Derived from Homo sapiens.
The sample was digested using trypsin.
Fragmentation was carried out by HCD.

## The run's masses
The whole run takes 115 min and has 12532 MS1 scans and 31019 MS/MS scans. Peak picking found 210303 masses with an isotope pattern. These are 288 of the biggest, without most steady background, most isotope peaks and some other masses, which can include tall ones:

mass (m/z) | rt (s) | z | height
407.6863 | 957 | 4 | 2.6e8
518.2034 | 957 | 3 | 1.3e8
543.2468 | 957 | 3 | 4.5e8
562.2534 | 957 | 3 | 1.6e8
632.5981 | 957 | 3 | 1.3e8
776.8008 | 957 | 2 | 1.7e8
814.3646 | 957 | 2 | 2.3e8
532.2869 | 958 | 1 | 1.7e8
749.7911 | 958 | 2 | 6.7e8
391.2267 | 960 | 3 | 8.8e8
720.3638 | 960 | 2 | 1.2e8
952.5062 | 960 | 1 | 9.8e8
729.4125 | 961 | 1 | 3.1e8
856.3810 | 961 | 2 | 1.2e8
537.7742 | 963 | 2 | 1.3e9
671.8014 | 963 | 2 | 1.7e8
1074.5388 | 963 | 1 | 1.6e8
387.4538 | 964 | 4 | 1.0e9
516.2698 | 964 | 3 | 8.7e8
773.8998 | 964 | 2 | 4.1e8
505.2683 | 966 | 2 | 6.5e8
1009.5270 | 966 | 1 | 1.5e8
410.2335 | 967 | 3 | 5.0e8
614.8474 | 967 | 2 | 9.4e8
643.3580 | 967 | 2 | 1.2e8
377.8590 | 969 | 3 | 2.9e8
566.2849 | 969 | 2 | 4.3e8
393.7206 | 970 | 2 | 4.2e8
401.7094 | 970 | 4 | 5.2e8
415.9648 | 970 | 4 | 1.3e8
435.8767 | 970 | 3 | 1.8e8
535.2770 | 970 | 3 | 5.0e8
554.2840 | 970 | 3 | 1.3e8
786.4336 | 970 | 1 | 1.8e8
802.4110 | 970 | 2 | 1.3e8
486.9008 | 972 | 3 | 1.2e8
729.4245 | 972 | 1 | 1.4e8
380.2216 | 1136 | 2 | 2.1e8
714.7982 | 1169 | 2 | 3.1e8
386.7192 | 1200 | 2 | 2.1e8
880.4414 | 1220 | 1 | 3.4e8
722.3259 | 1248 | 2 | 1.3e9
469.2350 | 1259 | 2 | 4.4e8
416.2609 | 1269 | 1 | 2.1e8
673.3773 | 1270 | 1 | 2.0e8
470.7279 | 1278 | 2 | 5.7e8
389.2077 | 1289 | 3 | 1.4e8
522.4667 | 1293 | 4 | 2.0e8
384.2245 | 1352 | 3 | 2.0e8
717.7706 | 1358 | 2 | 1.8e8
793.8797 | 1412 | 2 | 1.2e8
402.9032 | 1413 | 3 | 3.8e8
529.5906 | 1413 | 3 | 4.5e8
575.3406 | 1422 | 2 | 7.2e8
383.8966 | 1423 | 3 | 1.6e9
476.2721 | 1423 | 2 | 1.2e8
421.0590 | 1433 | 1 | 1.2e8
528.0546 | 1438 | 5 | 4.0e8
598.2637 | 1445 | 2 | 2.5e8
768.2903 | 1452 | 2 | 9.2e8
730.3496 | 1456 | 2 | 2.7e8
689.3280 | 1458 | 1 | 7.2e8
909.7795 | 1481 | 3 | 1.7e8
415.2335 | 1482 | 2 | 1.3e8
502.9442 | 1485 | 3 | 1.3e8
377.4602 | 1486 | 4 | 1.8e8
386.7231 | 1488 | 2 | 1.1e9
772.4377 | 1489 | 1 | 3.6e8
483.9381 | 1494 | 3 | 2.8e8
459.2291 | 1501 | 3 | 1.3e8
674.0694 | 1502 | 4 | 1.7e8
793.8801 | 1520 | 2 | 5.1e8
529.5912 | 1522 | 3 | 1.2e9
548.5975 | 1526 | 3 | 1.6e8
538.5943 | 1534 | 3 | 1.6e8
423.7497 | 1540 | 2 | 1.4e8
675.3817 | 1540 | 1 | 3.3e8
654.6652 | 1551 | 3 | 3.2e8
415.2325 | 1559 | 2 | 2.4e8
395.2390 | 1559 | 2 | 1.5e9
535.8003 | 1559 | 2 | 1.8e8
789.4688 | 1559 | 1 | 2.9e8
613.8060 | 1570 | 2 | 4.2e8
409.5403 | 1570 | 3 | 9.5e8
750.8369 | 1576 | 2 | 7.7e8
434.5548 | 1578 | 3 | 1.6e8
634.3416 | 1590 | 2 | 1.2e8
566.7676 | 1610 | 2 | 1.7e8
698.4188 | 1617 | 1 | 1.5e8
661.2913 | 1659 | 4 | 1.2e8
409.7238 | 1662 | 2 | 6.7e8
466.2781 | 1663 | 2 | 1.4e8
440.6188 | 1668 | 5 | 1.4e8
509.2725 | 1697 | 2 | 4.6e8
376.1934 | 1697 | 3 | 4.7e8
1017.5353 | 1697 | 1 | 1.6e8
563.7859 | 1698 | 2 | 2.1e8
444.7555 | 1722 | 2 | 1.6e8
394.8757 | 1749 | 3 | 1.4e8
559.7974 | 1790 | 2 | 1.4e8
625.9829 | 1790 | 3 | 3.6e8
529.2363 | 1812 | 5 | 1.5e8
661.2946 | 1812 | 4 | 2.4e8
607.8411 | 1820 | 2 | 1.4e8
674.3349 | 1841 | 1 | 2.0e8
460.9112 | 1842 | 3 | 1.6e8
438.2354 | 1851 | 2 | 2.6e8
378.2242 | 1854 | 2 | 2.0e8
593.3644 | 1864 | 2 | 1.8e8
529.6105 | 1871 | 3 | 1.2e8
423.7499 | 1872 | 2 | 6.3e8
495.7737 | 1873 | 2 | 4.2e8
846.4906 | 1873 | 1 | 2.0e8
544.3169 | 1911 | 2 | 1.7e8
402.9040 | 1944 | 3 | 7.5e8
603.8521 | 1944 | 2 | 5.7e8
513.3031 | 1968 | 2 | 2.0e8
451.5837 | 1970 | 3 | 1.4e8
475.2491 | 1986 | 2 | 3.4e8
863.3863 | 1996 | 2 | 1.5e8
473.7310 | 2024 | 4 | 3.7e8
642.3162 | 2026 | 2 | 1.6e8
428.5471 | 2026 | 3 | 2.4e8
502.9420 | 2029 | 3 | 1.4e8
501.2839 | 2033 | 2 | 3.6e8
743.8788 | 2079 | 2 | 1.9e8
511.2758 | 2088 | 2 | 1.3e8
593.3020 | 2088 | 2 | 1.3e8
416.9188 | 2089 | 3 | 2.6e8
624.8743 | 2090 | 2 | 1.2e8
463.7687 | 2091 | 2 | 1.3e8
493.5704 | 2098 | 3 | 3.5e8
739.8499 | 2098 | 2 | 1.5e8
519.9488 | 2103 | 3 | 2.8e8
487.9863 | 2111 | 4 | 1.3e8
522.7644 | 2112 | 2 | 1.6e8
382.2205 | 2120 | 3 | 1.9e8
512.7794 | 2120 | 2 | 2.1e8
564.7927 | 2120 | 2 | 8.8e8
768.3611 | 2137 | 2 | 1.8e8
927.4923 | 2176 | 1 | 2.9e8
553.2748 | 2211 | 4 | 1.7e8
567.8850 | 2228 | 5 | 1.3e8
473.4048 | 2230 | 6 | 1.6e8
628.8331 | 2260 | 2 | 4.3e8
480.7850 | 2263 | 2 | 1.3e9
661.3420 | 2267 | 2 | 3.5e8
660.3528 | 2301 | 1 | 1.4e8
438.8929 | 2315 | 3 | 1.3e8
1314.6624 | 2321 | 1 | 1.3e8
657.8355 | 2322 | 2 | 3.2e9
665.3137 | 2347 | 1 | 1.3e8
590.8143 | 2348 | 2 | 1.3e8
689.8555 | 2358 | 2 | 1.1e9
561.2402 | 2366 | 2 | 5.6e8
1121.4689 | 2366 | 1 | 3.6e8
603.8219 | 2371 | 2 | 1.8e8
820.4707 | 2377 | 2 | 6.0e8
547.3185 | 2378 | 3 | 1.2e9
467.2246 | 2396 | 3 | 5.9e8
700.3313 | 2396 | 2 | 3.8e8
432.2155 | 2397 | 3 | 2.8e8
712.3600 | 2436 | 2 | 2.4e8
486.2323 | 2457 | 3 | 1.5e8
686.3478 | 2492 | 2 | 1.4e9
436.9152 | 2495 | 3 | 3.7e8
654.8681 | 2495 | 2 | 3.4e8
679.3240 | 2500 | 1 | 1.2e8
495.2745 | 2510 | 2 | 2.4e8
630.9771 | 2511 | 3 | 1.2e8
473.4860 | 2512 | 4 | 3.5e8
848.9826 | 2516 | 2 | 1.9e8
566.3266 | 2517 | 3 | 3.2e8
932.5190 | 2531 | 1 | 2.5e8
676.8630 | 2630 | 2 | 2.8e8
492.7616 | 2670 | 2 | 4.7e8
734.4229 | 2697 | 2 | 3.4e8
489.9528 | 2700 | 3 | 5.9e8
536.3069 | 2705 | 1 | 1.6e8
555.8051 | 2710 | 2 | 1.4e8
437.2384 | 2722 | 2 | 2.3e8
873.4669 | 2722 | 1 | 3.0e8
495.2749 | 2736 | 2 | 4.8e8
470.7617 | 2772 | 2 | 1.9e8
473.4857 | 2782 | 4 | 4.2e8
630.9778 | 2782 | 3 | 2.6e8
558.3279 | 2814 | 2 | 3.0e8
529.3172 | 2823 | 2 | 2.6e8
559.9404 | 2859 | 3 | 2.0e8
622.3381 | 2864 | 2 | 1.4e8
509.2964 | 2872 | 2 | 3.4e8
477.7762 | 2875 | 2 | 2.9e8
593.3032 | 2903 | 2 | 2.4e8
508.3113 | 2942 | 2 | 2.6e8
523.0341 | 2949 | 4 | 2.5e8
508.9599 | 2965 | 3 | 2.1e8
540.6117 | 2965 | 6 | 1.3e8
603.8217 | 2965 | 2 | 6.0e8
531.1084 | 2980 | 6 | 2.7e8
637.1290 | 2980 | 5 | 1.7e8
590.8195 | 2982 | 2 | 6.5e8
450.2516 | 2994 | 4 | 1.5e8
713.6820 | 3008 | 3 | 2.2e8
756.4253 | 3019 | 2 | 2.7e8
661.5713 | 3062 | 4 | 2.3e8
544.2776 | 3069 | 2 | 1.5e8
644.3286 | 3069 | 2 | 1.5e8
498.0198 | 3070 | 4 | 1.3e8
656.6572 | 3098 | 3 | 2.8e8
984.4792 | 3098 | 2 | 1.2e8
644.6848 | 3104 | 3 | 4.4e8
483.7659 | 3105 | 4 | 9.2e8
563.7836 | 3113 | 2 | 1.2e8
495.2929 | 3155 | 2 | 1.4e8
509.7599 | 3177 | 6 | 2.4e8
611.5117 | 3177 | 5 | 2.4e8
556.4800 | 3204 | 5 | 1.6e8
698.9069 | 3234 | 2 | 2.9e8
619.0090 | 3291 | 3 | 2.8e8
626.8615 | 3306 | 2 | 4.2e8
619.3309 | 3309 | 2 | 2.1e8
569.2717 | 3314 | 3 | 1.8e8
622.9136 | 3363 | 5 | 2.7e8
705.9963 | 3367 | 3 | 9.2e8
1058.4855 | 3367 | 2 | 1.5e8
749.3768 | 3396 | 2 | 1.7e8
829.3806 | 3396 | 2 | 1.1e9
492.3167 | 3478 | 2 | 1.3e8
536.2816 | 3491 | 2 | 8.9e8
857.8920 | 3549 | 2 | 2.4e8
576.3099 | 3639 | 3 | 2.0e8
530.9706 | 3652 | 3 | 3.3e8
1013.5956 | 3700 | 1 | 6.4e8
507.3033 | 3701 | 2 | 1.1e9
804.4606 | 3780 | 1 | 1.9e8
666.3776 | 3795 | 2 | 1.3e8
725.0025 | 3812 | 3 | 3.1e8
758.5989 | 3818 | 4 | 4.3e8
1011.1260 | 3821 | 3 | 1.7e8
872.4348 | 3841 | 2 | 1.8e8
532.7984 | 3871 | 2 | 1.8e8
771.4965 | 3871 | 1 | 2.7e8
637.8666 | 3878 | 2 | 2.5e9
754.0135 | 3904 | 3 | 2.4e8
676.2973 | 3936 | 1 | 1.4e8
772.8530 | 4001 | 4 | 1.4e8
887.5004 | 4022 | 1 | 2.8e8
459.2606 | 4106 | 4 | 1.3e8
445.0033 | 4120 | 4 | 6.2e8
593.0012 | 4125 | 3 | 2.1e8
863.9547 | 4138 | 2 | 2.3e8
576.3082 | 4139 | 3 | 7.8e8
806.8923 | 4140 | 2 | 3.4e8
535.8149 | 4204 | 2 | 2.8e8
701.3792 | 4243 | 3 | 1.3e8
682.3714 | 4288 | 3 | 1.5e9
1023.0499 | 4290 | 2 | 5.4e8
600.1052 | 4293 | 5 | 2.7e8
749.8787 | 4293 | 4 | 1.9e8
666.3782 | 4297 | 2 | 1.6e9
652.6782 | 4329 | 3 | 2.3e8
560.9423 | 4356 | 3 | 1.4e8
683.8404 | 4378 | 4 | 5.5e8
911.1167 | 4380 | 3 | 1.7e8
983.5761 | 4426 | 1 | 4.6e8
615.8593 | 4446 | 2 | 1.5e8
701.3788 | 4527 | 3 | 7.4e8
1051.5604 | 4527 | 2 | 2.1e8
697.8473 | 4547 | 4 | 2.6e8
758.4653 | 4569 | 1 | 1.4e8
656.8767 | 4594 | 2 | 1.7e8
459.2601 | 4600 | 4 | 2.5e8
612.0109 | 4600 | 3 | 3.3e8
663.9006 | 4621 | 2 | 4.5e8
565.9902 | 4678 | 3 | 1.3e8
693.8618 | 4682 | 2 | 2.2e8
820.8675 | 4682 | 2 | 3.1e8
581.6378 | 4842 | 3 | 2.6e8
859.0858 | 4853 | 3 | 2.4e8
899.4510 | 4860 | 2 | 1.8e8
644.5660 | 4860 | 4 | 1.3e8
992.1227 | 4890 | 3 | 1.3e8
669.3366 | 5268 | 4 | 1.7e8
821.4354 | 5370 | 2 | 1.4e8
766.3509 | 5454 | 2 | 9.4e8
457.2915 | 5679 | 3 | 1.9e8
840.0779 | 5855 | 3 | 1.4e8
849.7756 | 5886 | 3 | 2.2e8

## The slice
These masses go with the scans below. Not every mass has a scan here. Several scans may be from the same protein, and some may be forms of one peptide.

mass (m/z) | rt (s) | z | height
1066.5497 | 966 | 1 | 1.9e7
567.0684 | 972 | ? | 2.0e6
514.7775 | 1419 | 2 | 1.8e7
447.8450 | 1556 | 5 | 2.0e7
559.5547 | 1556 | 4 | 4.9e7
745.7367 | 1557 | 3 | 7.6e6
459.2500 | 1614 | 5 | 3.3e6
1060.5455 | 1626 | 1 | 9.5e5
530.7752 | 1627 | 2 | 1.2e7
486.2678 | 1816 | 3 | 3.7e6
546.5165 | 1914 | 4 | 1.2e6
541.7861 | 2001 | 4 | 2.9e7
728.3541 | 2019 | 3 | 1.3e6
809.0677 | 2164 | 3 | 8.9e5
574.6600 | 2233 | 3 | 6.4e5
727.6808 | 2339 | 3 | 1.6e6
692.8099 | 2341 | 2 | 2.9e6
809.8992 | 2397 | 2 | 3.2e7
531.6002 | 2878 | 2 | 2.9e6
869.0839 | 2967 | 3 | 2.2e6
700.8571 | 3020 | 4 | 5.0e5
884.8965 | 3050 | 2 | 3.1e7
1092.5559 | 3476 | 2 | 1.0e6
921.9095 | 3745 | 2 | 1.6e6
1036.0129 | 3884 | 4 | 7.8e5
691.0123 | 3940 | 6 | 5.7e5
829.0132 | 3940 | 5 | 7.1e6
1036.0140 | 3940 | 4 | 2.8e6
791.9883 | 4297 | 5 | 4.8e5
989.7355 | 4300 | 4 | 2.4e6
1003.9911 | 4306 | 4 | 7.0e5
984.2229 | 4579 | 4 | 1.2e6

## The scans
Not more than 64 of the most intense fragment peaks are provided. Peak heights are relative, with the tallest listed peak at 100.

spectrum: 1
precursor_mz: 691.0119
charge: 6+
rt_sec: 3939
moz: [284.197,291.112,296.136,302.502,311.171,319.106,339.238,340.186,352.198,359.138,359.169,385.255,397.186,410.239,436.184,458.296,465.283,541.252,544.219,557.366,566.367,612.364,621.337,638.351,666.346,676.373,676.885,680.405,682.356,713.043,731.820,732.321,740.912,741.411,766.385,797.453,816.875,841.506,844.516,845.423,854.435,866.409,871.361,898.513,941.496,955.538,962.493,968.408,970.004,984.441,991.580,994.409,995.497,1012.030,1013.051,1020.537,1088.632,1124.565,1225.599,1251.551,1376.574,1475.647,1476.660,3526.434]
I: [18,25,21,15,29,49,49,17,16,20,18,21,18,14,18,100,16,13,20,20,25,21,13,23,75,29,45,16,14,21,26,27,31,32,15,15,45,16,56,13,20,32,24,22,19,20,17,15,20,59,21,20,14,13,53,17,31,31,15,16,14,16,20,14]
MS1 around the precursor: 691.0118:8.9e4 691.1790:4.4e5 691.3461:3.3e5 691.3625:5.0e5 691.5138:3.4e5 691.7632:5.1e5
Assignment: no confident match

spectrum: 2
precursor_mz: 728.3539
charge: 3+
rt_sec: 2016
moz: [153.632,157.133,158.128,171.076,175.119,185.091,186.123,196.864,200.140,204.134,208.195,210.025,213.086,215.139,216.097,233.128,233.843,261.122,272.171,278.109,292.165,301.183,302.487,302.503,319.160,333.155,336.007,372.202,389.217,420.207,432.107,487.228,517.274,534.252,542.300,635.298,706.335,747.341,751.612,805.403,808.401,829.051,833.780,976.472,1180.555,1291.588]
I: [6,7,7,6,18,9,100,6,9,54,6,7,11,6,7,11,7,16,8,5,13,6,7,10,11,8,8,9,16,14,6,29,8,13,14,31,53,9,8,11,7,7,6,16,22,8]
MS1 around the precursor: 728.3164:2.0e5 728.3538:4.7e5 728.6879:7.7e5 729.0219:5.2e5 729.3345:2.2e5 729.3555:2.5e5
Assignment: (+57.02)-KWDPYKQGFGNVATNTDGK, 0.75 / K(+57.02)WDPYKQGFGNVATNTDGK, 0.15
Protein: Fibrinogen beta chain (FGB, P02675)
What each peak is for the first candidate:
ion	m/z
b1	186.123
y2	204.134
y7	706.335
y6	635.298
b3	487.228
y12	1180.555
int. PY	261.122
y10	976.472
int. PYK	389.217
y4	420.207
y5	534.252
int. YK	292.165
int. DP	213.086
y3	319.160
int. PY-CO	233.128
y8	805.403
b2	372.202
b5	747.341
int. DP-CO	185.091
int. PYKQ	517.274
y13-NH3	1291.588
int. QGF	333.155
int. TN	216.097
a1	158.128

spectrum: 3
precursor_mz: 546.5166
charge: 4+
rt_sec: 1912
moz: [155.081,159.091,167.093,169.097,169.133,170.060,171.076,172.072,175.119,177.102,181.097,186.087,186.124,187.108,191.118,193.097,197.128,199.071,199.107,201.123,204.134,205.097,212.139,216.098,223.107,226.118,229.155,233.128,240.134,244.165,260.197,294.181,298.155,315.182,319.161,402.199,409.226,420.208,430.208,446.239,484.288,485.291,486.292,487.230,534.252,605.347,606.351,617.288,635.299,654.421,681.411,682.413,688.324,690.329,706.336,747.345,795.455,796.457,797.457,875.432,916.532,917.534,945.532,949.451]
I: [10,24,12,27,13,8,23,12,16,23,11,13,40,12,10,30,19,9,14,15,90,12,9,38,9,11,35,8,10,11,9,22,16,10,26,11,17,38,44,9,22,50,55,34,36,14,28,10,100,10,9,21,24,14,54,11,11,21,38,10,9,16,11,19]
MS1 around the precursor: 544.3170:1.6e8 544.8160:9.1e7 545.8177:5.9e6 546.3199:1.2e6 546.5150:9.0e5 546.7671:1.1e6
Assignment: (+57.02)-KWDPYKQGFGNVATNTDGK, 0.35 / KWDPYK(+57.02)QGFGNVATNTDGK, 0.15 / K(+57.02)WDPYKQGFGNVATNTDGK, 0.05 / KWD(+57.02)PYKQGFGNVATNTDGK, 0.05 / none of these, 0.40
Protein: Fibrinogen beta chain (FGB, P02675), if the peptide is right
What each peak is for the first candidate:
ion	m/z
y6	635.299
y2	204.134
y7	706.336
b1	186.124
y4	420.208
y5	534.252
b3	487.230
y3	319.161
y7-H2O	688.324
imm(W)	159.091
y2-NH3	187.108
b5	747.345
y4-H2O	402.199
b6	875.432
y6-H2O	617.288

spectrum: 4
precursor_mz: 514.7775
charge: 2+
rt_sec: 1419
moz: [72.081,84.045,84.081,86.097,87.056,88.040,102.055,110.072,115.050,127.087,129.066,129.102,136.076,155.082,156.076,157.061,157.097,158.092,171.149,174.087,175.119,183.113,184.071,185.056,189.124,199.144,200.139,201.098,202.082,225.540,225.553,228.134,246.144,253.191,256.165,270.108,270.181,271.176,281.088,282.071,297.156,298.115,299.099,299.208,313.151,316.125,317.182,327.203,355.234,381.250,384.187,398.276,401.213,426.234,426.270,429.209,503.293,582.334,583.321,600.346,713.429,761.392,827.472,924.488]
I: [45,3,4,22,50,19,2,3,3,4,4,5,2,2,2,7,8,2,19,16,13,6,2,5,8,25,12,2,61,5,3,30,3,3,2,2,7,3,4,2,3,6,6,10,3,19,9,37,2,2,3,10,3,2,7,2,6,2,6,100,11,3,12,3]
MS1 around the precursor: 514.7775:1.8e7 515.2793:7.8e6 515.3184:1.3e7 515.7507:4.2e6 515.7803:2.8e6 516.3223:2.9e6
Assignment: NSNIPTNLR, 0.99
Protein: Fibrinogen beta chain (FGB, P02675)
What each peak is:
ion	m/z
y5	600.346
b2	202.082
a1	87.056
int. NI	228.134
imm(L/I)	86.097
b3	316.125
a2	174.087
y1	175.119
y7	827.472
int. NI-CO	200.139
y6	713.429
b3-NH3	299.099
y4	503.293
b3-H2O	298.115
y5-NH3	583.321
b2-NH3	185.056
a4	401.213
int. PTN	313.151
y2-NH3	271.176
y5-H2O	582.334
b4	429.209
y1-NH3	158.092
int. NIPT	426.234
b2-H2O	184.071

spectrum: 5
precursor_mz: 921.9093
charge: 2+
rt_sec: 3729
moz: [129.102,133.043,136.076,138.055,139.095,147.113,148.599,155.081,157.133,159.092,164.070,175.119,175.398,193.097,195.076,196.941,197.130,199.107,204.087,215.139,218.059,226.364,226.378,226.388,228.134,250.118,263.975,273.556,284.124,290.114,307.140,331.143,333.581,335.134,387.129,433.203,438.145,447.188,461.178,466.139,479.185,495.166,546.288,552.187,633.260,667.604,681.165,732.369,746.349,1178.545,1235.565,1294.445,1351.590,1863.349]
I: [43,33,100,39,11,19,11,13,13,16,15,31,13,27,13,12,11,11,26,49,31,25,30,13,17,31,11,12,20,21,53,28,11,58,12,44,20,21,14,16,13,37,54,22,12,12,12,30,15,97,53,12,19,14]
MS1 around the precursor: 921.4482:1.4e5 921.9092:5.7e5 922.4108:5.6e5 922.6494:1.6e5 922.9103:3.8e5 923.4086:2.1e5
Assignment: (+57.02)-NYC(+57.02)GLPGEYWLGNDK, 0.75 / none of these, 0.25
Protein: Fibrinogen beta chain (FGB, P02675), if the peptide is right
What each peak is:
ion	m/z
imm(Y)	136.076
y10	1178.545
b2	335.134
y5	546.288
a2	307.140
y4	433.203
y1-H2O	129.102
b3	495.166
imm(C(cam))	133.043
y6	732.369
int. C(+57.02)GL	331.143
b4	552.187
int. PGEY	447.188
int. PGE	284.124
y1	147.113
imm(W)	159.092
int. PGEYWL	746.349

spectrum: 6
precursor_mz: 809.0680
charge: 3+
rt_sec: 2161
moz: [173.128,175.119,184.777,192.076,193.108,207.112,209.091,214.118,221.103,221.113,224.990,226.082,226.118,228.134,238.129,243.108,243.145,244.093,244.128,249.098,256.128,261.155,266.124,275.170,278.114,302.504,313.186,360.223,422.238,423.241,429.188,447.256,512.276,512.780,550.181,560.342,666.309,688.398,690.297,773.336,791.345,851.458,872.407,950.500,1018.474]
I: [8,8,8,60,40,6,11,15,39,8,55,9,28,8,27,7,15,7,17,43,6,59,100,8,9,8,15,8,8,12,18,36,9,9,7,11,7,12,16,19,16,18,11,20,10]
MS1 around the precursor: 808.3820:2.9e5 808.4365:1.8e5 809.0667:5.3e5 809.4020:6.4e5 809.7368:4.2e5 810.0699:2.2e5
Assignment: (+57.02)-AHYGGFTVQNEANKYQISVNK, 0.55 / AH(+57.02)YGGFTVQNEANKYQISVNK, 0.15 / none of these, 0.30
Protein: Fibrinogen beta chain (FGB, P02675), if the peptide is right
What each peak is for the first candidate:
ion	m/z
b2	266.124
y2	261.155
y4	447.256
a2	238.129
b7-H2O	773.336
y7	851.458
b3	429.188
y2-NH3	244.128
b7	791.345
b6	690.297
int. VN	214.118
y2-H2O	243.145
y6	688.398
b8-H2O	872.407
y5	560.342
b9	1018.474
int. YGG	278.114
int. NE-H2O	226.082
int. VQ	228.134
y3	360.223
int. QN	243.108
int. NE	244.093

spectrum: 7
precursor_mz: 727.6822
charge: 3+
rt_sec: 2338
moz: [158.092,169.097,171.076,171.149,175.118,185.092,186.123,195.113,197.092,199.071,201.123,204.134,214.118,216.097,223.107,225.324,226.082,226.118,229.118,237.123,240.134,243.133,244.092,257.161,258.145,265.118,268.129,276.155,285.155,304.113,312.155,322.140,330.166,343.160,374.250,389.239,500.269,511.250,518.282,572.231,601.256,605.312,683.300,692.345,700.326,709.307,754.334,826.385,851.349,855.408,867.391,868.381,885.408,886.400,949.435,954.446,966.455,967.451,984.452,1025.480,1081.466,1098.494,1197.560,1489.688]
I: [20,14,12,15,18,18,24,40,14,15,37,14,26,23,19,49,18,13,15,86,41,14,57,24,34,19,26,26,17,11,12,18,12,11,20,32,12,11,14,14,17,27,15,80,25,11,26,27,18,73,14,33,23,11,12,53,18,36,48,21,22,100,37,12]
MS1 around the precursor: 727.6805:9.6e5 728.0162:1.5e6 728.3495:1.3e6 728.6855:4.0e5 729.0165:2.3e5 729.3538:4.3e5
Assignment: (+57.02)-QVKDNENVVNEYSSELEK, 0.50 / none of these, 0.50
Protein: Fibrinogen beta chain (FGB, P02675), if the peptide is right
What each peak is:
ion	m/z
y9	1098.494
y6	692.345
y7	855.408
int. NE	244.092
y8	984.452
y10	1197.560
b8-NH3	967.451
y2-H2O	258.145
b7-NH3	868.381
y3	389.239
y5	605.312
b2-NH3	268.129
y2	276.155
b6-NH3	754.334
int. NV	214.118
a2	257.161
int. NV-CO	186.123
int. NE-CO	216.097
b7	885.408
y9-NH3	1081.466
a1	158.092
int. NE-H2O	226.082
b8-H2O	966.455
b2	285.155
b7-H2O	867.391
int. EL	243.133
y4	518.282
b12	1489.688
int. SEL	330.166
y4-H2O	500.269
int. SEL-H2O	312.155
b4-NH3	511.250
int. ENV	343.160
int. SSE	304.113

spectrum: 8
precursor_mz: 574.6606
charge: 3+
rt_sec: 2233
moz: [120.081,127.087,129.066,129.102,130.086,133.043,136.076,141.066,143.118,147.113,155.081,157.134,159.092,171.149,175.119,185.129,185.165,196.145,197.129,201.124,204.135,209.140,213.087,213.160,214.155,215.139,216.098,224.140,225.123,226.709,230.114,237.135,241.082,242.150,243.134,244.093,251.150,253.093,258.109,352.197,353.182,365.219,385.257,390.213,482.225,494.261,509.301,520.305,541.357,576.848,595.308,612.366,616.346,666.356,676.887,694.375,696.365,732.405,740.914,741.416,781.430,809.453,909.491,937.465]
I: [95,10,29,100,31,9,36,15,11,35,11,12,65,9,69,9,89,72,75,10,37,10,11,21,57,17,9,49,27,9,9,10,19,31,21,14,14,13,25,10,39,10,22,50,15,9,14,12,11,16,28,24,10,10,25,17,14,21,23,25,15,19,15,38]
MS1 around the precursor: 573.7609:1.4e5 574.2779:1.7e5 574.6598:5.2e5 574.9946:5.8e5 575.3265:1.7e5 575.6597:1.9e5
Assignment: QLQEALLQQERPIR, 0.99
Protein: Fibrinogen beta chain (FGB, P02675)
What each peak is:
ion	m/z
y1	175.119
a2	214.155
b2-H2O	224.140
b3-NH3	353.182
b2	242.150
b2-NH3	225.123
y12++ M+1	741.416
y11++	676.887
y10++	612.366
y12++	740.914
y3	385.257
y12-NH3++	732.405
y9++	576.848
y7-NH3	909.491
y6-NH3	781.430
b4-NH3	482.225
y8++	520.305
y4	541.357
b3-H2O	352.197

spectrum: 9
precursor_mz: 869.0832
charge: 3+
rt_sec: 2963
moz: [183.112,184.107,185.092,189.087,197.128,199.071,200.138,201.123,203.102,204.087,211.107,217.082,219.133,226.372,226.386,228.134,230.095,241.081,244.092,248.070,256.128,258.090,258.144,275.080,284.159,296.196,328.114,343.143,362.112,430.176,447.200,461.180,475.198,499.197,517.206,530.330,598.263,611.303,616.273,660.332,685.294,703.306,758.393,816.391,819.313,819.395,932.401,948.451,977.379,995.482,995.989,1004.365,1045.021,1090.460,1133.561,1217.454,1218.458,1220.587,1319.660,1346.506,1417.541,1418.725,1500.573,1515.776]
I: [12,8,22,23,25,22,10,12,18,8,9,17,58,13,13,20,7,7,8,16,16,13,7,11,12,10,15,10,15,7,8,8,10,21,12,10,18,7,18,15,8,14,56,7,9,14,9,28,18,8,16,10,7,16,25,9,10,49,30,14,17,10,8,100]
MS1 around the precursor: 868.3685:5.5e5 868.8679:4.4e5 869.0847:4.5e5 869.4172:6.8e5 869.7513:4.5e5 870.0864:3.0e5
Assignment: (+57.02)-TPC(+57.02)TVSC(+57.02)NIPVVSGKEC(+57.02)EEIIR, 0.70 / none of these, 0.30
Protein: Fibrinogen beta chain (FGB, P02675), if the peptide is right
What each peak is:
ion	m/z
y13	1515.776
y13++	758.393
y10	1220.587
y11	1319.660
y7	948.451
y9	1133.561
int. PV	197.128
b4-H2O	499.197
a2	228.134
b5	616.273
b5-H2O	598.263
b8	977.379
y17++ M+1	995.989
b9	1090.460
int. SC(+57.02)	248.070
b2	256.128
int. SC(+57.02)N	362.112
y11++	660.332
y6	819.395
b6	703.306
int. PC(+57.02)	258.090
int. TV	201.123
b4	517.206
int. TV-H2O	183.112
int. C(+57.02)N	275.080
int. PVV	296.196
y4	530.330
y12	1418.725
int. SC(+57.02)NI	475.198
y17++	995.482
int. VSC(+57.02)N	461.180
b6-H2O	685.294
int. KE	258.144
int. PC(+57.02)-CO	230.095
y21+++	816.391
y18++	1045.021

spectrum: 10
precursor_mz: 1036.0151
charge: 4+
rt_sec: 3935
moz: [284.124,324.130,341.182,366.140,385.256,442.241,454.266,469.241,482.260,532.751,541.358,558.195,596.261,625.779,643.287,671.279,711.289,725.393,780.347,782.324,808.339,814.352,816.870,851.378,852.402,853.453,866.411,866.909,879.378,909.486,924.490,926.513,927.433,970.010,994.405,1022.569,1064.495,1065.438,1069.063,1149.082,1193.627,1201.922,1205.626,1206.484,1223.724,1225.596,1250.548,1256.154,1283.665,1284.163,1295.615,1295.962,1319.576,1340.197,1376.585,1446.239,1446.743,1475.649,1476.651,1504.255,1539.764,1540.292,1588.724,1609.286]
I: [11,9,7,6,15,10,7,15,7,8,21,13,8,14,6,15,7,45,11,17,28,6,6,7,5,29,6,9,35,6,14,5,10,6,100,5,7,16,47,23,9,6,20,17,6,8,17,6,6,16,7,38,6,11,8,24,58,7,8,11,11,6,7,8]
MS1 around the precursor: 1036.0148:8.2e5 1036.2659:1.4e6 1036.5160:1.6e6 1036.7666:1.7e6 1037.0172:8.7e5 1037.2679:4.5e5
Assignment: (+57.02)-KAPDAGGC(+57.02)LHADPDLGVLC(+57.02)PTGC(+57.02)QLQEALLQQERPIR, 0.25 / K(+57.02)APDAGGC(+57.02)LHADPDLGVLC(+57.02)PTGC(+57.02)QLQEALLQQERPIR, 0.05 / none of these, 0.70
Protein: Fibrinogen beta chain (FGB, P02675), if the peptide is right
What each peak is for the first candidate:
ion	m/z
y25++ M+1	1446.743
y18++	1069.063
y25++	1446.239
y19++	1149.082
y4	541.358
y20++	1205.626
b12	1250.548
y22++ M+1	1284.163
b4	469.241
y3	385.256
b12++	625.779
int. PDAGGC(+57.02)	558.195
int. APD	284.124
y23++	1340.197
b9	927.433
int. HAD	324.130
b17++ M+1	866.909
b10++	532.751
y35+++	1295.615
b10	1064.495
int. PDLGV	482.260
y7-NH3	909.486
y16++	970.010
b8	814.352
b16++	816.870
b17++	866.411
y10	1223.724
y22++	1283.665
y8-NH3	1022.569
y7	926.513

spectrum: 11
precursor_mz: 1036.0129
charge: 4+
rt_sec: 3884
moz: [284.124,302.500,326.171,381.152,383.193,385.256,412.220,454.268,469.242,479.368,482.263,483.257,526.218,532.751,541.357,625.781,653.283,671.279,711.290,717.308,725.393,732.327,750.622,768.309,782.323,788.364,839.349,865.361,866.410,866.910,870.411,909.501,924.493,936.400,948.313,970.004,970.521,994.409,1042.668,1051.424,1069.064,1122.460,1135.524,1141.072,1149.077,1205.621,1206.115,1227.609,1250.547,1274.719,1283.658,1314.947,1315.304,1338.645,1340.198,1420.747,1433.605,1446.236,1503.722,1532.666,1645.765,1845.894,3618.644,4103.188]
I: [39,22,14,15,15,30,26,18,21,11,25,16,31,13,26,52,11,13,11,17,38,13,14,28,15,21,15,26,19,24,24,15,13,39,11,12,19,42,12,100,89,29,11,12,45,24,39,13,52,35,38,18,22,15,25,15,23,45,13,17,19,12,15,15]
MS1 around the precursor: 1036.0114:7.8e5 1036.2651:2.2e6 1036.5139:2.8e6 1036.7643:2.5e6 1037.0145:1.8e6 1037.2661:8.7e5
Assignment: KAPDAGGC(+57.02)LH(+57.02)ADPDLGVLC(+57.02)PTGC(+57.02)QLQEALLQQERPIR, 0.40 / none of these, 0.60
Protein: Fibrinogen beta chain (FGB, P02675), if the peptide is right
What each peak is:
ion	m/z
y18++	1069.064
b12++	625.781
b12	1250.547
y25++	1446.236
y19++	1149.077
y20++ M+1	1206.115
int. APD	284.124
y22++	1283.658
y3	385.256
y4	541.357
b4	412.220
y23++	1340.198
int. PDLGV	482.263
b17++ M+1	866.910
b9	870.411
y20++	1205.621
b15++	788.364
b17++	866.410
b5	483.257
int. H(+57.02)AD	381.152
y7-NH3	909.501
int. PDLG	383.193
int. PDL	326.171
b10++	532.751
y16++	970.004
b11	1135.524

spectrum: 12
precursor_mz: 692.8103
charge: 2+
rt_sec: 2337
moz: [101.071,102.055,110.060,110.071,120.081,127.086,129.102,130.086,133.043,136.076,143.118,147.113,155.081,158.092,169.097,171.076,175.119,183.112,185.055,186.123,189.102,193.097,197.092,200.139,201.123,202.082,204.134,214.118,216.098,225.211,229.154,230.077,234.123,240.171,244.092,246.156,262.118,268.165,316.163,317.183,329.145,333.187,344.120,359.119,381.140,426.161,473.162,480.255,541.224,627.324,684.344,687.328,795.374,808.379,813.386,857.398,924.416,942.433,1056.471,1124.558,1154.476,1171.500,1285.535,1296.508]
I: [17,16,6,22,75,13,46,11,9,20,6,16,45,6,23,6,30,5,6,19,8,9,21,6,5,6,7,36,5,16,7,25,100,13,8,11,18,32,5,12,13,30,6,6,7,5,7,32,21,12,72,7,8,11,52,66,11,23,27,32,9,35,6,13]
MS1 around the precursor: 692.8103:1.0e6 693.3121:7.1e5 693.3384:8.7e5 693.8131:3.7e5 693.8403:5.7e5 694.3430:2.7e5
Assignment: VNDNEEGFFSAR, 0.99
Protein: Fibrinogen beta chain (FGB, P02675)
What each peak is:
ion	m/z
imm(F)	120.081
y6	684.344
y7	813.386
b2	214.118
y10	1171.500
y4	480.255
y3	333.187
y1	175.119
y9	1056.471
int. ND	230.077
y8	942.433
b2-NH3	197.092
a2	186.123
imm(E)	102.055
b3	329.145
y5	627.324
y8-H2O	924.416
y2	246.156
y10-NH3	1154.476
y7-H2O	795.374
int. NE	244.092
int. NDNE	473.162
y1-NH3	158.092
int. ND-CO	202.082
y11	1285.535
int. DNE	359.119
int. NDN	344.120
y3-NH3	316.163
b4-NH3	426.161
int. NE-CO	216.098

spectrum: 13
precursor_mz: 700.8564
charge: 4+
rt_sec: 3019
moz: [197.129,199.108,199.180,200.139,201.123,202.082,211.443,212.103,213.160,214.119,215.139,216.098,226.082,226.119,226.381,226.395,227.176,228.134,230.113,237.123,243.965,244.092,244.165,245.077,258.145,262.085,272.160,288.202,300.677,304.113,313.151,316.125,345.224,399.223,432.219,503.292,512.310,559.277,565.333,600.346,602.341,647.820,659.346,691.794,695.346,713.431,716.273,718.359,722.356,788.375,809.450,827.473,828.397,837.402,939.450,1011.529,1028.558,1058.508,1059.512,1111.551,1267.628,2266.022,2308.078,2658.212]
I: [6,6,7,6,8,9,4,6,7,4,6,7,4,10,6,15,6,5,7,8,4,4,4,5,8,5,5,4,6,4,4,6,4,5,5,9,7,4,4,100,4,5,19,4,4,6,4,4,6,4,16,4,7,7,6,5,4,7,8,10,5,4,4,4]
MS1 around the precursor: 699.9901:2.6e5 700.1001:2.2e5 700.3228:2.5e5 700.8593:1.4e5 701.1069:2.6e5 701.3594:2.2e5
Relative to scan 4, this peptide measures about 1771.86 Da heavier. The peaks in common include that scan's y4, y5, y6 and y7.
Assignment: SSELEKHQLYIDETVNSNIPTNLR, 0.90
Protein: Fibrinogen beta chain (FGB, P02675)
What each peak is:
ion	m/z
y5	600.346
y7-H2O	809.450
y4	503.292
b14++	837.402
b14-H2O++	828.397
b12++	722.356
y6	713.431
y5++	300.677
int. NSN	316.125
b8	939.450
y9-NH3	1011.529
y7	827.473
y9	1028.558
y2	288.202
b3	304.113
int. PTN	313.151

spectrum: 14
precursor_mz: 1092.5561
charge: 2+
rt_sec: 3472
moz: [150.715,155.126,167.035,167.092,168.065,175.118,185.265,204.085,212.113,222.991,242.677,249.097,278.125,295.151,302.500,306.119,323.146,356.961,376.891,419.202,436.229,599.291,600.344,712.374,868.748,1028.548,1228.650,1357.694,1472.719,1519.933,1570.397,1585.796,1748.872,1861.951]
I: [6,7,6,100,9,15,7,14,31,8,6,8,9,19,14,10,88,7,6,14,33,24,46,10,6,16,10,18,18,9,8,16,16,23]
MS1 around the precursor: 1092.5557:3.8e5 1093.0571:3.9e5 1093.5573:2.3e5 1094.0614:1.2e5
Compared with scan 13, this peptide measures about 616.30 Da lighter. Recurring here: scan 13's y5 and y9. Shifted by that mass: that scan's b8 to 323.146 (b2 here).
Assignment: (+57.02)-HQLYIDETVNSNIPTNLR, 0.65 / H(+57.02)QLYIDETVNSNIPTNLR, 0.10 / none of these, 0.25
Protein: Fibrinogen beta chain (FGB, P02675), if the peptide is right
What each peak is for the first candidate:
ion	m/z
a1	167.092
b2	323.146
y5	600.344
b3	436.229
b4	599.291
y16	1861.951
a2	295.151
y13	1472.719
y12	1357.694
y14	1585.796
y15	1748.872
y9	1028.548
y1	175.118
b3-NH3	419.202
y11	1228.650
b2-NH3	306.119
b5	712.374

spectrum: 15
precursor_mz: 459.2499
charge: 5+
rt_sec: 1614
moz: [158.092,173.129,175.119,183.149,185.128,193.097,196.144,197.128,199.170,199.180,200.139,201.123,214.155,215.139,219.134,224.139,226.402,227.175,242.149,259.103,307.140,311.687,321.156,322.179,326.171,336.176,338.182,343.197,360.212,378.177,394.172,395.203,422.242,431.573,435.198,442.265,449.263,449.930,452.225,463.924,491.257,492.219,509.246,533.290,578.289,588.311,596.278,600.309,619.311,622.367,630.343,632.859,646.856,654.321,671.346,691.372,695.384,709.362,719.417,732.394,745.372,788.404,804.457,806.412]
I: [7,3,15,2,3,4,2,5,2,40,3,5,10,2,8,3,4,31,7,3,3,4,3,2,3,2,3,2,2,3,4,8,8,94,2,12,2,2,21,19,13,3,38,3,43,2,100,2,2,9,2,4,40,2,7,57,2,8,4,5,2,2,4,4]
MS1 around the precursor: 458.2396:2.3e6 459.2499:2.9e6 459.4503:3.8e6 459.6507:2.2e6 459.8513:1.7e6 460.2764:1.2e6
Assignment: (+57.02)-KREEAPSLRPAPPPISGGGYR, 0.30 / K(+57.02)REEAPSLRPAPPPISGGGYR, 0.20 / KRE(+57.02)EAPSLRPAPPPISGGGYR, 0.10 / KREE(+57.02)APSLRPAPPPISGGGYR, 0.10 / none of these, 0.30
Protein: Fibrinogen beta chain (FGB, P02675), if the peptide is right
What each peak is for the first candidate:
ion	m/z
y6	596.278
b11+++	431.573
b11++	646.856
y5	509.246
y4	452.225
b12+++	463.924
y1	175.119
int. PSLRPA	622.367
y3	395.203
y7	709.362
y1-NH3	158.092
b5	671.346
int. SL	201.123
y8	806.412
y2	338.182
y3-NH3	378.177
y2-NH3	321.156
int. SL-CO	173.129
y5-NH3	492.219
int. SGGG	259.103
y4-NH3	435.198
b12++	695.384
b4	600.309
b5++	336.176
y8-H2O	788.404
b5-NH3	654.321

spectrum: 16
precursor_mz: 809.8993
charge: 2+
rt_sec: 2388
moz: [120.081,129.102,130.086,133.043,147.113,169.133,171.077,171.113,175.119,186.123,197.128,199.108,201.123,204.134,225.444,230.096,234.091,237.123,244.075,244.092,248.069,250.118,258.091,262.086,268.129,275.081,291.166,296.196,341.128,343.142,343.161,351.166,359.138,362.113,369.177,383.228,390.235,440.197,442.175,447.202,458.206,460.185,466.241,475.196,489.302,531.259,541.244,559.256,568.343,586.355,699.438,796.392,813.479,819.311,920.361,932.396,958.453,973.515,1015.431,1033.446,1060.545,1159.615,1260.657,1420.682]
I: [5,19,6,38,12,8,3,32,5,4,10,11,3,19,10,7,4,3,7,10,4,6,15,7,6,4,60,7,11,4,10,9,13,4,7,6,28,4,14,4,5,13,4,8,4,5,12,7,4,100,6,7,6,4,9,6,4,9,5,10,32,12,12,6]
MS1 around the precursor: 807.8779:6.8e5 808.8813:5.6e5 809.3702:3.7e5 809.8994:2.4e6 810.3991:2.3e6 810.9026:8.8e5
Assignment: TPC(+57.02)TVSC(+57.02)NIPVVSGK, 0.99
Protein: Fibrinogen beta chain (FGB, P02675)
What each peak is:
ion	m/z
y6	586.355
y3	291.166
imm(C(cam))	133.043
a2	171.113
y10	1060.545
y4	390.235
y2	204.134
y1-H2O	129.102
int. PC(+57.02)	258.091
b4-H2O	442.175
b3	359.138
b4	460.185
b5-H2O	541.244
y11	1159.615
y12	1260.657
y1	147.113
b3-H2O	341.128
b2	199.108
int. PV	197.128
b9	1033.446
y9	973.515
b8	920.361
int. SC(+57.02)NI	475.196
int. PV-CO	169.133
b5	559.256
int. C(+57.02)T-H2O	244.075
int. PC(+57.02)-CO	230.096
int. PVV	296.196
int. C(+57.02)T	262.086
y1-NH3	130.086
int. PVVS	383.228
y8	813.479
y7	699.438
y13	1420.682
b9-H2O	1015.431
int. PC(+57.02)TV	458.206
a5	531.259
int. SC(+57.02)N	362.113
y5	489.302
y2-H2O	186.123
int. SC(+57.02)	248.069
y6-H2O	568.343
int. C(+57.02)T-CO	234.091
int. C(+57.02)N	275.081
int. TV	201.123

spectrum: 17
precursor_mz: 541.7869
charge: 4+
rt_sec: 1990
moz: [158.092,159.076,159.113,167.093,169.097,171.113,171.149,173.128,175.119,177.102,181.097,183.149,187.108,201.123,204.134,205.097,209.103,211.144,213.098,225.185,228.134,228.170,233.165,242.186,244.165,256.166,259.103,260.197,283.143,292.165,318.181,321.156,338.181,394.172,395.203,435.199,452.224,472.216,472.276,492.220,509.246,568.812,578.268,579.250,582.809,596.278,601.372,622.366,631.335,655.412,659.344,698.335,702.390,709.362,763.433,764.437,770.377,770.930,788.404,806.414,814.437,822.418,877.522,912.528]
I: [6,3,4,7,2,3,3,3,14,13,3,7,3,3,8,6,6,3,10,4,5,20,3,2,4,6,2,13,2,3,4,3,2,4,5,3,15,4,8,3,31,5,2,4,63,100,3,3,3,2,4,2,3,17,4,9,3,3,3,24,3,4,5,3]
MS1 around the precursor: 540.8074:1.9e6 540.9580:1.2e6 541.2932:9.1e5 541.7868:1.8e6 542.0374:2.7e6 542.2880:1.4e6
Assignment: (+57.02)-REEAPSLRPAPPPISGGGYR, 0.60 / RE(+57.02)EAPSLRPAPPPISGGGYR, 0.05 / none of these, 0.35
Protein: Fibrinogen beta chain (FGB, P02675), if the peptide is right
What each peak is for the first candidate:
ion	m/z
y6	596.278
b10++	582.809
y5	509.246
y8	806.414
y7	709.362
y4	452.224
y1	175.119
int. PI-CO	183.149
y1-NH3	158.092
y3	395.203
y6-NH3	579.250
b3	472.216
y2-NH3	321.156
int. PSLRPA	622.366
y8-H2O	788.404
int. PPP	292.165
y4-NH3	435.199
int. PI	211.144
int. SL	201.123
y5-NH3	492.220
b11++	631.335
int. SL-CO	173.128
int. AP	169.097
y2	338.181
int. SGGG	259.103
y6-H2O	578.268

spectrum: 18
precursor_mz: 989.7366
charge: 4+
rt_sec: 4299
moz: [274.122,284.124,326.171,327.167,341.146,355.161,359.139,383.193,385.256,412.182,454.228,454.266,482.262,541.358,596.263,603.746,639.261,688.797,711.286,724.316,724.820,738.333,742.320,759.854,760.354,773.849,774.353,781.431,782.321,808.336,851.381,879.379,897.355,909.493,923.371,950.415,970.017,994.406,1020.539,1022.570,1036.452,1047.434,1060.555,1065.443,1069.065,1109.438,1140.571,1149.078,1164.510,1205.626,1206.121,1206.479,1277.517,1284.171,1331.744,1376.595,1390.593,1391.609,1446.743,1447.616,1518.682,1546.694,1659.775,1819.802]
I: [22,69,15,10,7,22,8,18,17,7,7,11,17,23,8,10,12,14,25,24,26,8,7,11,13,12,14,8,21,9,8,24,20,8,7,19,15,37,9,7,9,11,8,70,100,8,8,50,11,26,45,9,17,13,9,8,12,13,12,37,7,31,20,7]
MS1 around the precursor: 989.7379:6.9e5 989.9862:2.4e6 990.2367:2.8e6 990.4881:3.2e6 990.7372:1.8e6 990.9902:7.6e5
Assignment: APDAGGC(+57.02)LHADPDLGVLC(+57.02)PTGC(+57.02)QLQEALLQQERPIR, 0.90
Protein: Fibrinogen beta chain (FGB, P02675)
What each peak is:
ion	m/z
y18++	1069.065
b11	1065.443
b3	284.124
y19++	1149.078
y20++ M+1	1206.121
b15	1447.616
b16	1546.694
y20++	1205.626
b15++ M+1	724.820
b9	879.379
b15++	724.316
y4	541.358
b4	355.161
int. C(+57.02)L	274.122
b17	1659.775
b10	950.415
int. PDLG	383.193
b13	1277.517
y3	385.256
int. PDLGV	482.262
int. PDL	326.171
y16++	970.017
b16++ M+1	774.353
b16++	773.849
b13++	639.261
b11-H2O	1047.434
a4	327.167
y17++	1020.539
y7-NH3	909.493
y19-NH3++	1140.571
y18-NH3++	1060.555
a9	851.381
y6-NH3	781.431
int. C(+57.02)PT	359.139
b18	1819.802
b8	742.320
y8-NH3	1022.570
b5	412.182
int. PDAG	341.146

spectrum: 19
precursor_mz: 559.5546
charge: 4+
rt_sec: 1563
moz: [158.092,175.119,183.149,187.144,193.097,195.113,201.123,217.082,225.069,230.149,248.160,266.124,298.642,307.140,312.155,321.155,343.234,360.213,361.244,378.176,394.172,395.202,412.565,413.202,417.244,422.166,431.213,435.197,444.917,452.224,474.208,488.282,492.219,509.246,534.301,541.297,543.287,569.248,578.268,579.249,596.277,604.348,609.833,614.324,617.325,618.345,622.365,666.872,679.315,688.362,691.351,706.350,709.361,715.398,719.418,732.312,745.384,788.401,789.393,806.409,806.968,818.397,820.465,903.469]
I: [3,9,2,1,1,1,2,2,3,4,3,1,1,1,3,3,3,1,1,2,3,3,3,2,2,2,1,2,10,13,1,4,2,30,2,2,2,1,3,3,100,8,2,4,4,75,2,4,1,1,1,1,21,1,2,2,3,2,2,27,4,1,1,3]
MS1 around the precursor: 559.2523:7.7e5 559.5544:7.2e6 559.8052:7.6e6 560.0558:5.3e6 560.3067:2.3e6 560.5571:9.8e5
Assignment: KREEAPSLRPAPPPISGGGYR, 0.99
Protein: Fibrinogen beta chain (FGB, P02675)
What each peak is:
ion	m/z
y6	596.277
b11++	618.345
y5	509.246
y8	806.409
y7	709.361
y4	452.224
b12+++	444.917
y1	175.119
b12++	666.872
b5	614.324
y6-NH3	579.249
y1-NH3	158.092
b11+++	412.565
y6-H2O	578.268
y9	903.469
y3	395.202
y2-NH3	321.155
int. PSLRPA	622.365
y8-H2O	788.401
int. SL	201.123
y16+++	541.297
b4	543.287
y8-NH3	789.393
b11-NH3++	609.833
y4-NH3	435.197
y5-NH3	492.219
y3-NH3	378.176
b9++	534.301
b15++	820.465
y7-H2O	691.351
int. PP	195.113
b13++	715.398
y6++	298.642

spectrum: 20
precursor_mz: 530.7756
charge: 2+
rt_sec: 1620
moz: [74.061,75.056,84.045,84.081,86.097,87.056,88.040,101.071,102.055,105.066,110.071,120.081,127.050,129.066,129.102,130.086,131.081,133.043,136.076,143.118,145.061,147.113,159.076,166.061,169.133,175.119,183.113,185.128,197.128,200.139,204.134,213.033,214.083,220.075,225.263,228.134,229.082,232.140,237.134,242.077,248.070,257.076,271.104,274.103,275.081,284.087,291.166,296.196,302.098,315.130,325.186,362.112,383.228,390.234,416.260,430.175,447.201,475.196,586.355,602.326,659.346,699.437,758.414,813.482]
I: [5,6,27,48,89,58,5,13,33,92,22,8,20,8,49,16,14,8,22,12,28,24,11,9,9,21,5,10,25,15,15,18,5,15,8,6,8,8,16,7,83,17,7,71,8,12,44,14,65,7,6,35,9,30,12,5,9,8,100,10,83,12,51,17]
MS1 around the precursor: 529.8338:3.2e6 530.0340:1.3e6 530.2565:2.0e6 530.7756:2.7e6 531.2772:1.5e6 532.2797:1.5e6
Compared with scan 16, this peptide measures about 558.25 Da lighter. The peaks in common include that scan's y1, y2, y3, y4, y6, y7 and y8. Shifted by that mass: that scan's b8 to 362.112 (b3 here), b9 to 475.196 (b4 here).
Assignment: SC(+57.02)NIPVVSGK, 0.99
Protein: Fibrinogen beta chain (FGB, P02675)
What each peak is:
ion	m/z
y6	586.355
imm(L/I)	86.097
b2	248.070
imm(N)	87.056
y1-H2O	129.102
imm(K-NH3)	84.081
y3	291.166
b3	362.112
y4	390.234
y1	147.113
y8	813.482
y1-NH3	130.086
y2	204.134
a2	220.075
int. PVV	296.196
y7	699.437
int. PVVS	383.228
a4	447.201
b4	475.196
imm(C(cam))	133.043
int. NIP	325.186

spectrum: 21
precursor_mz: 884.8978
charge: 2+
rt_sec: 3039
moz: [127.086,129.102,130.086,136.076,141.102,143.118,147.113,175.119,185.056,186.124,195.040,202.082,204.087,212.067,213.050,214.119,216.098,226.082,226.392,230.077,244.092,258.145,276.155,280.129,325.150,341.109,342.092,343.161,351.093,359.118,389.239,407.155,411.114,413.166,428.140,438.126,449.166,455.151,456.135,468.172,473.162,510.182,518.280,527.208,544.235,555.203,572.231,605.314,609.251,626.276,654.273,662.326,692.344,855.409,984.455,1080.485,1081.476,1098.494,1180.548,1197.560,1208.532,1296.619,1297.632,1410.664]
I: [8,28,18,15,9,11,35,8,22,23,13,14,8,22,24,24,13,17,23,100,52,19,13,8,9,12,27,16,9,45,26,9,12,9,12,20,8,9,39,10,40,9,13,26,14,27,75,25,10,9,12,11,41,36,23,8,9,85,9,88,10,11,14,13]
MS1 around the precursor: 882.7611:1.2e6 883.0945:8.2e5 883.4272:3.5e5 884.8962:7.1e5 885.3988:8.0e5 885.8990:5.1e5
Assignment: DNENVVNEYSSELEK, 0.99
Protein: Fibrinogen beta chain (FGB, P02675)
What each peak is:
ion	m/z
b2	230.077
y10	1197.560
y9	1098.494
b5	572.231
int. NE	244.092
b3	359.118
y6	692.344
b4	473.162
b4-NH3	456.135
y7	855.409
y1	147.113
y1-H2O	129.102
b3-NH3	342.092
b5-NH3	555.203
y3	389.239
y5	605.314
b2-NH3	213.050
int. NV	214.119
int. NV-CO	186.124
y8	984.455
b2-H2O	212.067
y2-H2O	258.145
y1-NH3	130.086
int. NE-H2O	226.082
int. ENV	343.161
imm(Y)	136.076
a2	202.082
a5	544.235
y11 M+1	1297.632
y12	1410.664
int. NE-CO	216.098
y2	276.155
y4	518.280
b6-NH3	654.273
b3-H2O	341.109
y11	1296.619
b4-H2O	455.151
int. NEY	407.155
y10-NH3	1180.548
int. ENV-H2O	325.150
y9-NH3	1081.476
y9-H2O	1080.485

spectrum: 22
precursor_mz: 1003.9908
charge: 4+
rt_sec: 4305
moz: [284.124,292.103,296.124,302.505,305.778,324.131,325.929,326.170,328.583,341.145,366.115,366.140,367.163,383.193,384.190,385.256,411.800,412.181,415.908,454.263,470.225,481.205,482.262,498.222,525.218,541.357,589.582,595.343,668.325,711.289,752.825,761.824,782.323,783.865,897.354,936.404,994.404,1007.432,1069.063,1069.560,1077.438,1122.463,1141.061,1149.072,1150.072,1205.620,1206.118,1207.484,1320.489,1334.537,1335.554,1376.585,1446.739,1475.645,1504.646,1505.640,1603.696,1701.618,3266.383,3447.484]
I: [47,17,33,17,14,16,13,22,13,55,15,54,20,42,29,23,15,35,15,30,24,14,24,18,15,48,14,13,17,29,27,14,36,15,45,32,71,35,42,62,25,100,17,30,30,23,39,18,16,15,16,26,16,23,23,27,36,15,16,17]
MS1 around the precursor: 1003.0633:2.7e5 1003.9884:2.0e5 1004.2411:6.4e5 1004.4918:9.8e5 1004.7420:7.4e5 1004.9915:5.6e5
Assignment: (+57.02)-APDAGGC(+57.02)LHADPDLGVLC(+57.02)PTGC(+57.02)QLQEALLQQERPIR, 0.25 / APDAGGC(+57.02)LH(+57.02)ADPDLGVLC(+57.02)PTGC(+57.02)QLQEALLQQERPIR, 0.05 / none of these, 0.70
Protein: Fibrinogen beta chain (FGB, P02675), if the peptide is right
What each peak is for the first candidate:
ion	m/z
b11	1122.463
y18++ M+1	1069.560
b3	341.145
y4	541.357
int. PDA	284.124
int. PDLG	383.193
y18++	1069.063
y20++ M+1	1206.118
b16	1603.696
b4	412.181
b10	1007.432
b9	936.404
y19++	1149.072
a4	384.190
b15++	752.825
b15 M+1	1505.640
int. PDLGV	482.262
y3	385.256
y20++	1205.620
b15	1504.646
int. PDL	326.170
int. HAD	324.131
b13	1334.537
int. PDLGVL	595.343

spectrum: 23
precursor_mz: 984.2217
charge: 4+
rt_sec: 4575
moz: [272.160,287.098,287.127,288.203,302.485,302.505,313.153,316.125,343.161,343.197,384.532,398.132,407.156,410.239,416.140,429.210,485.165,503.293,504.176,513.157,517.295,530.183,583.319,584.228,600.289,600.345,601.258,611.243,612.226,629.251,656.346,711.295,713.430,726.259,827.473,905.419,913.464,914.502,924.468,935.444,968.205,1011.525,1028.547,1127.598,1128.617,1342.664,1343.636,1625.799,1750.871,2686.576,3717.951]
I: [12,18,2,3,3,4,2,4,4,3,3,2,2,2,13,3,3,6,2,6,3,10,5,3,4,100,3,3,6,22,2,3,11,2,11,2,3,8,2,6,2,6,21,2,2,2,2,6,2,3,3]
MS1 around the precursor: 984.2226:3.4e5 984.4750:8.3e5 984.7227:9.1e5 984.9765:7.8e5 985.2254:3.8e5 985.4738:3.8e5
Assignment: (+57.02)-DNENVVNEYSSELEKHQLYIDETVNSNIPTNLR, 0.35 / none of these, 0.65
Protein: Fibrinogen beta chain (FGB, P02675), if the peptide is right
What each peak is:
ion	m/z
y5	600.345
b5	629.251
y9	1028.547
b2	287.098
b3	416.140
y6	713.430
y7	827.473
b4	530.183
y8	914.502
b5-NH3	612.226
y9-NH3	1011.525
b4-NH3	513.157
y4	503.293
y5-NH3	583.319
int. ENV	343.161
int. NSN	316.125
a5	601.258
b5-H2O	611.243
b6-NH3	711.295
int. NSNI	429.210
y2	288.203
b3-H2O	398.132
y30-H2O++	1750.871
int. NEY	407.156

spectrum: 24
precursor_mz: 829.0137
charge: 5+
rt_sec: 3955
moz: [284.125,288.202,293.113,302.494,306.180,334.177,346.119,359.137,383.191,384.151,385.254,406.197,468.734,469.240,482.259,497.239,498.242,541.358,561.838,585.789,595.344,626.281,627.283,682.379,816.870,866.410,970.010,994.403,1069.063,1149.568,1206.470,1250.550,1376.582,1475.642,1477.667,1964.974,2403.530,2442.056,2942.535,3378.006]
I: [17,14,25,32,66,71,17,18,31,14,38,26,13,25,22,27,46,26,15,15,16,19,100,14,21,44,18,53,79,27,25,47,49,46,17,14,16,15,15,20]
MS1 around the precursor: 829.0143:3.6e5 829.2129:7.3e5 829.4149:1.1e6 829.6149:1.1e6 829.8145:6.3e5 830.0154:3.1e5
Assignment: (+57.02)-KAPDAGGC(+57.02)LHADPDLGVLC(+57.02)PTGC(+57.02)QLQEALLQQERPIR, 0.30 / none of these, 0.70
Protein: Fibrinogen beta chain (FGB, P02675), if the peptide is right
What each peak is:
ion	m/z
y18++	1069.063
b12	1250.550
b17++	866.410
y3	385.254
int. PDLG	383.191
y4	541.358
b4	469.240
int. PDLGV	482.259
b16++	816.870
y16++	970.010
int. C(+57.02)PT	359.137
int. GC(+57.02)Q	346.119
int. APD	284.125
int. PDLGVL	595.344
y2	288.202

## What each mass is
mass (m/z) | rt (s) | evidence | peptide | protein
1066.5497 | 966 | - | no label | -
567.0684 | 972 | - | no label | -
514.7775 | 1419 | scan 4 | NSNIPTNLR | FGB
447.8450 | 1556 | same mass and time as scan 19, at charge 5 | KREEAPSLRPAPPPISGGGYR | FGB
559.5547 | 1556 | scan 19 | KREEAPSLRPAPPPISGGGYR | FGB
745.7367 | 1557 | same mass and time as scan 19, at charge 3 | KREEAPSLRPAPPPISGGGYR | FGB
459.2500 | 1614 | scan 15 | (+57.02)-KREEAPSLRPAPPPISGGGYR (only a guess) | FGB, if the peptide is right
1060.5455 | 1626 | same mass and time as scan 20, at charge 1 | SC(+57.02)NIPVVSGK | FGB
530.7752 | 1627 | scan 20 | SC(+57.02)NIPVVSGK | FGB
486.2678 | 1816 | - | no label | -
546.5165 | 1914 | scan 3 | (+57.02)-KWDPYKQGFGNVATNTDGK (only a guess) | FGB, if the peptide is right
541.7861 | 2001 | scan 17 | (+57.02)-REEAPSLRPAPPPISGGGYR (uncertain) | FGB, if the peptide is right
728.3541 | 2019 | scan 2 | (+57.02)-KWDPYKQGFGNVATNTDGK (site uncertain) | FGB
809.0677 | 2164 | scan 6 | (+57.02)-AHYGGFTVQNEANKYQISVNK (uncertain) | FGB, if the peptide is right
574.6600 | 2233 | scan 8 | QLQEALLQQERPIR | FGB
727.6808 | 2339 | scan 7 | (+57.02)-QVKDNENVVNEYSSELEK (only a guess) | FGB, if the peptide is right
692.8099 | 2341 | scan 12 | VNDNEEGFFSAR | FGB
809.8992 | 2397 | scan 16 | TPC(+57.02)TVSC(+57.02)NIPVVSGK | FGB
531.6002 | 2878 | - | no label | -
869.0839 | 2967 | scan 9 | (+57.02)-TPC(+57.02)TVSC(+57.02)NIPVVSGKEC(+57.02)EEIIR (uncertain) | FGB, if the peptide is right
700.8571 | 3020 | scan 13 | SSELEKHQLYIDETVNSNIPTNLR | FGB
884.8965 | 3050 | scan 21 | DNENVVNEYSSELEK | FGB
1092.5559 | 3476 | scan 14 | (+57.02)-HQLYIDETVNSNIPTNLR (uncertain) | FGB, if the peptide is right
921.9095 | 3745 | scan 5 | (+57.02)-NYC(+57.02)GLPGEYWLGNDK (uncertain) | FGB, if the peptide is right
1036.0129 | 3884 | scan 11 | KAPDAGGC(+57.02)LH(+57.02)ADPDLGVLC(+57.02)PTGC(+57.02)QLQEALLQQERPIR (only a guess) | FGB, if the peptide is right
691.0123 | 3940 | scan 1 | no label | -
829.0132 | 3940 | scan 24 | (+57.02)-KAPDAGGC(+57.02)LHADPDLGVLC(+57.02)PTGC(+57.02)QLQEALLQQERPIR (only a guess) | FGB, if the peptide is right
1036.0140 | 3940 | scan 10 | (+57.02)-KAPDAGGC(+57.02)LHADPDLGVLC(+57.02)PTGC(+57.02)QLQEALLQQERPIR (only a guess) | FGB, if the peptide is right
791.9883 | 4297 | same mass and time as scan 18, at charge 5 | APDAGGC(+57.02)LHADPDLGVLC(+57.02)PTGC(+57.02)QLQEALLQQERPIR | FGB
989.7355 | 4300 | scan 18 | APDAGGC(+57.02)LHADPDLGVLC(+57.02)PTGC(+57.02)QLQEALLQQERPIR | FGB
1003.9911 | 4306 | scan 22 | (+57.02)-APDAGGC(+57.02)LHADPDLGVLC(+57.02)PTGC(+57.02)QLQEALLQQERPIR (only a guess) | FGB, if the peptide is right
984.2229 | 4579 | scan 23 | (+57.02)-DNENVVNEYSSELEKHQLYIDETVNSNIPTNLR (only a guess) | FGB, if the peptide is right

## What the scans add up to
- Scans 2, 4, 8, 12, 13, 16, 18, 19, 20 and 21: 10 peptides of Fibrinogen beta chain (FGB, P02675). These scans cover residues 33-44, 52-72, 89-124, 164-196, 225-239 and 295-313 of its 491 residues. Scans 3, 5, 6, 7, 9, 10, 11, 14, 15, 17, 22, 23 and 24 may belong here too.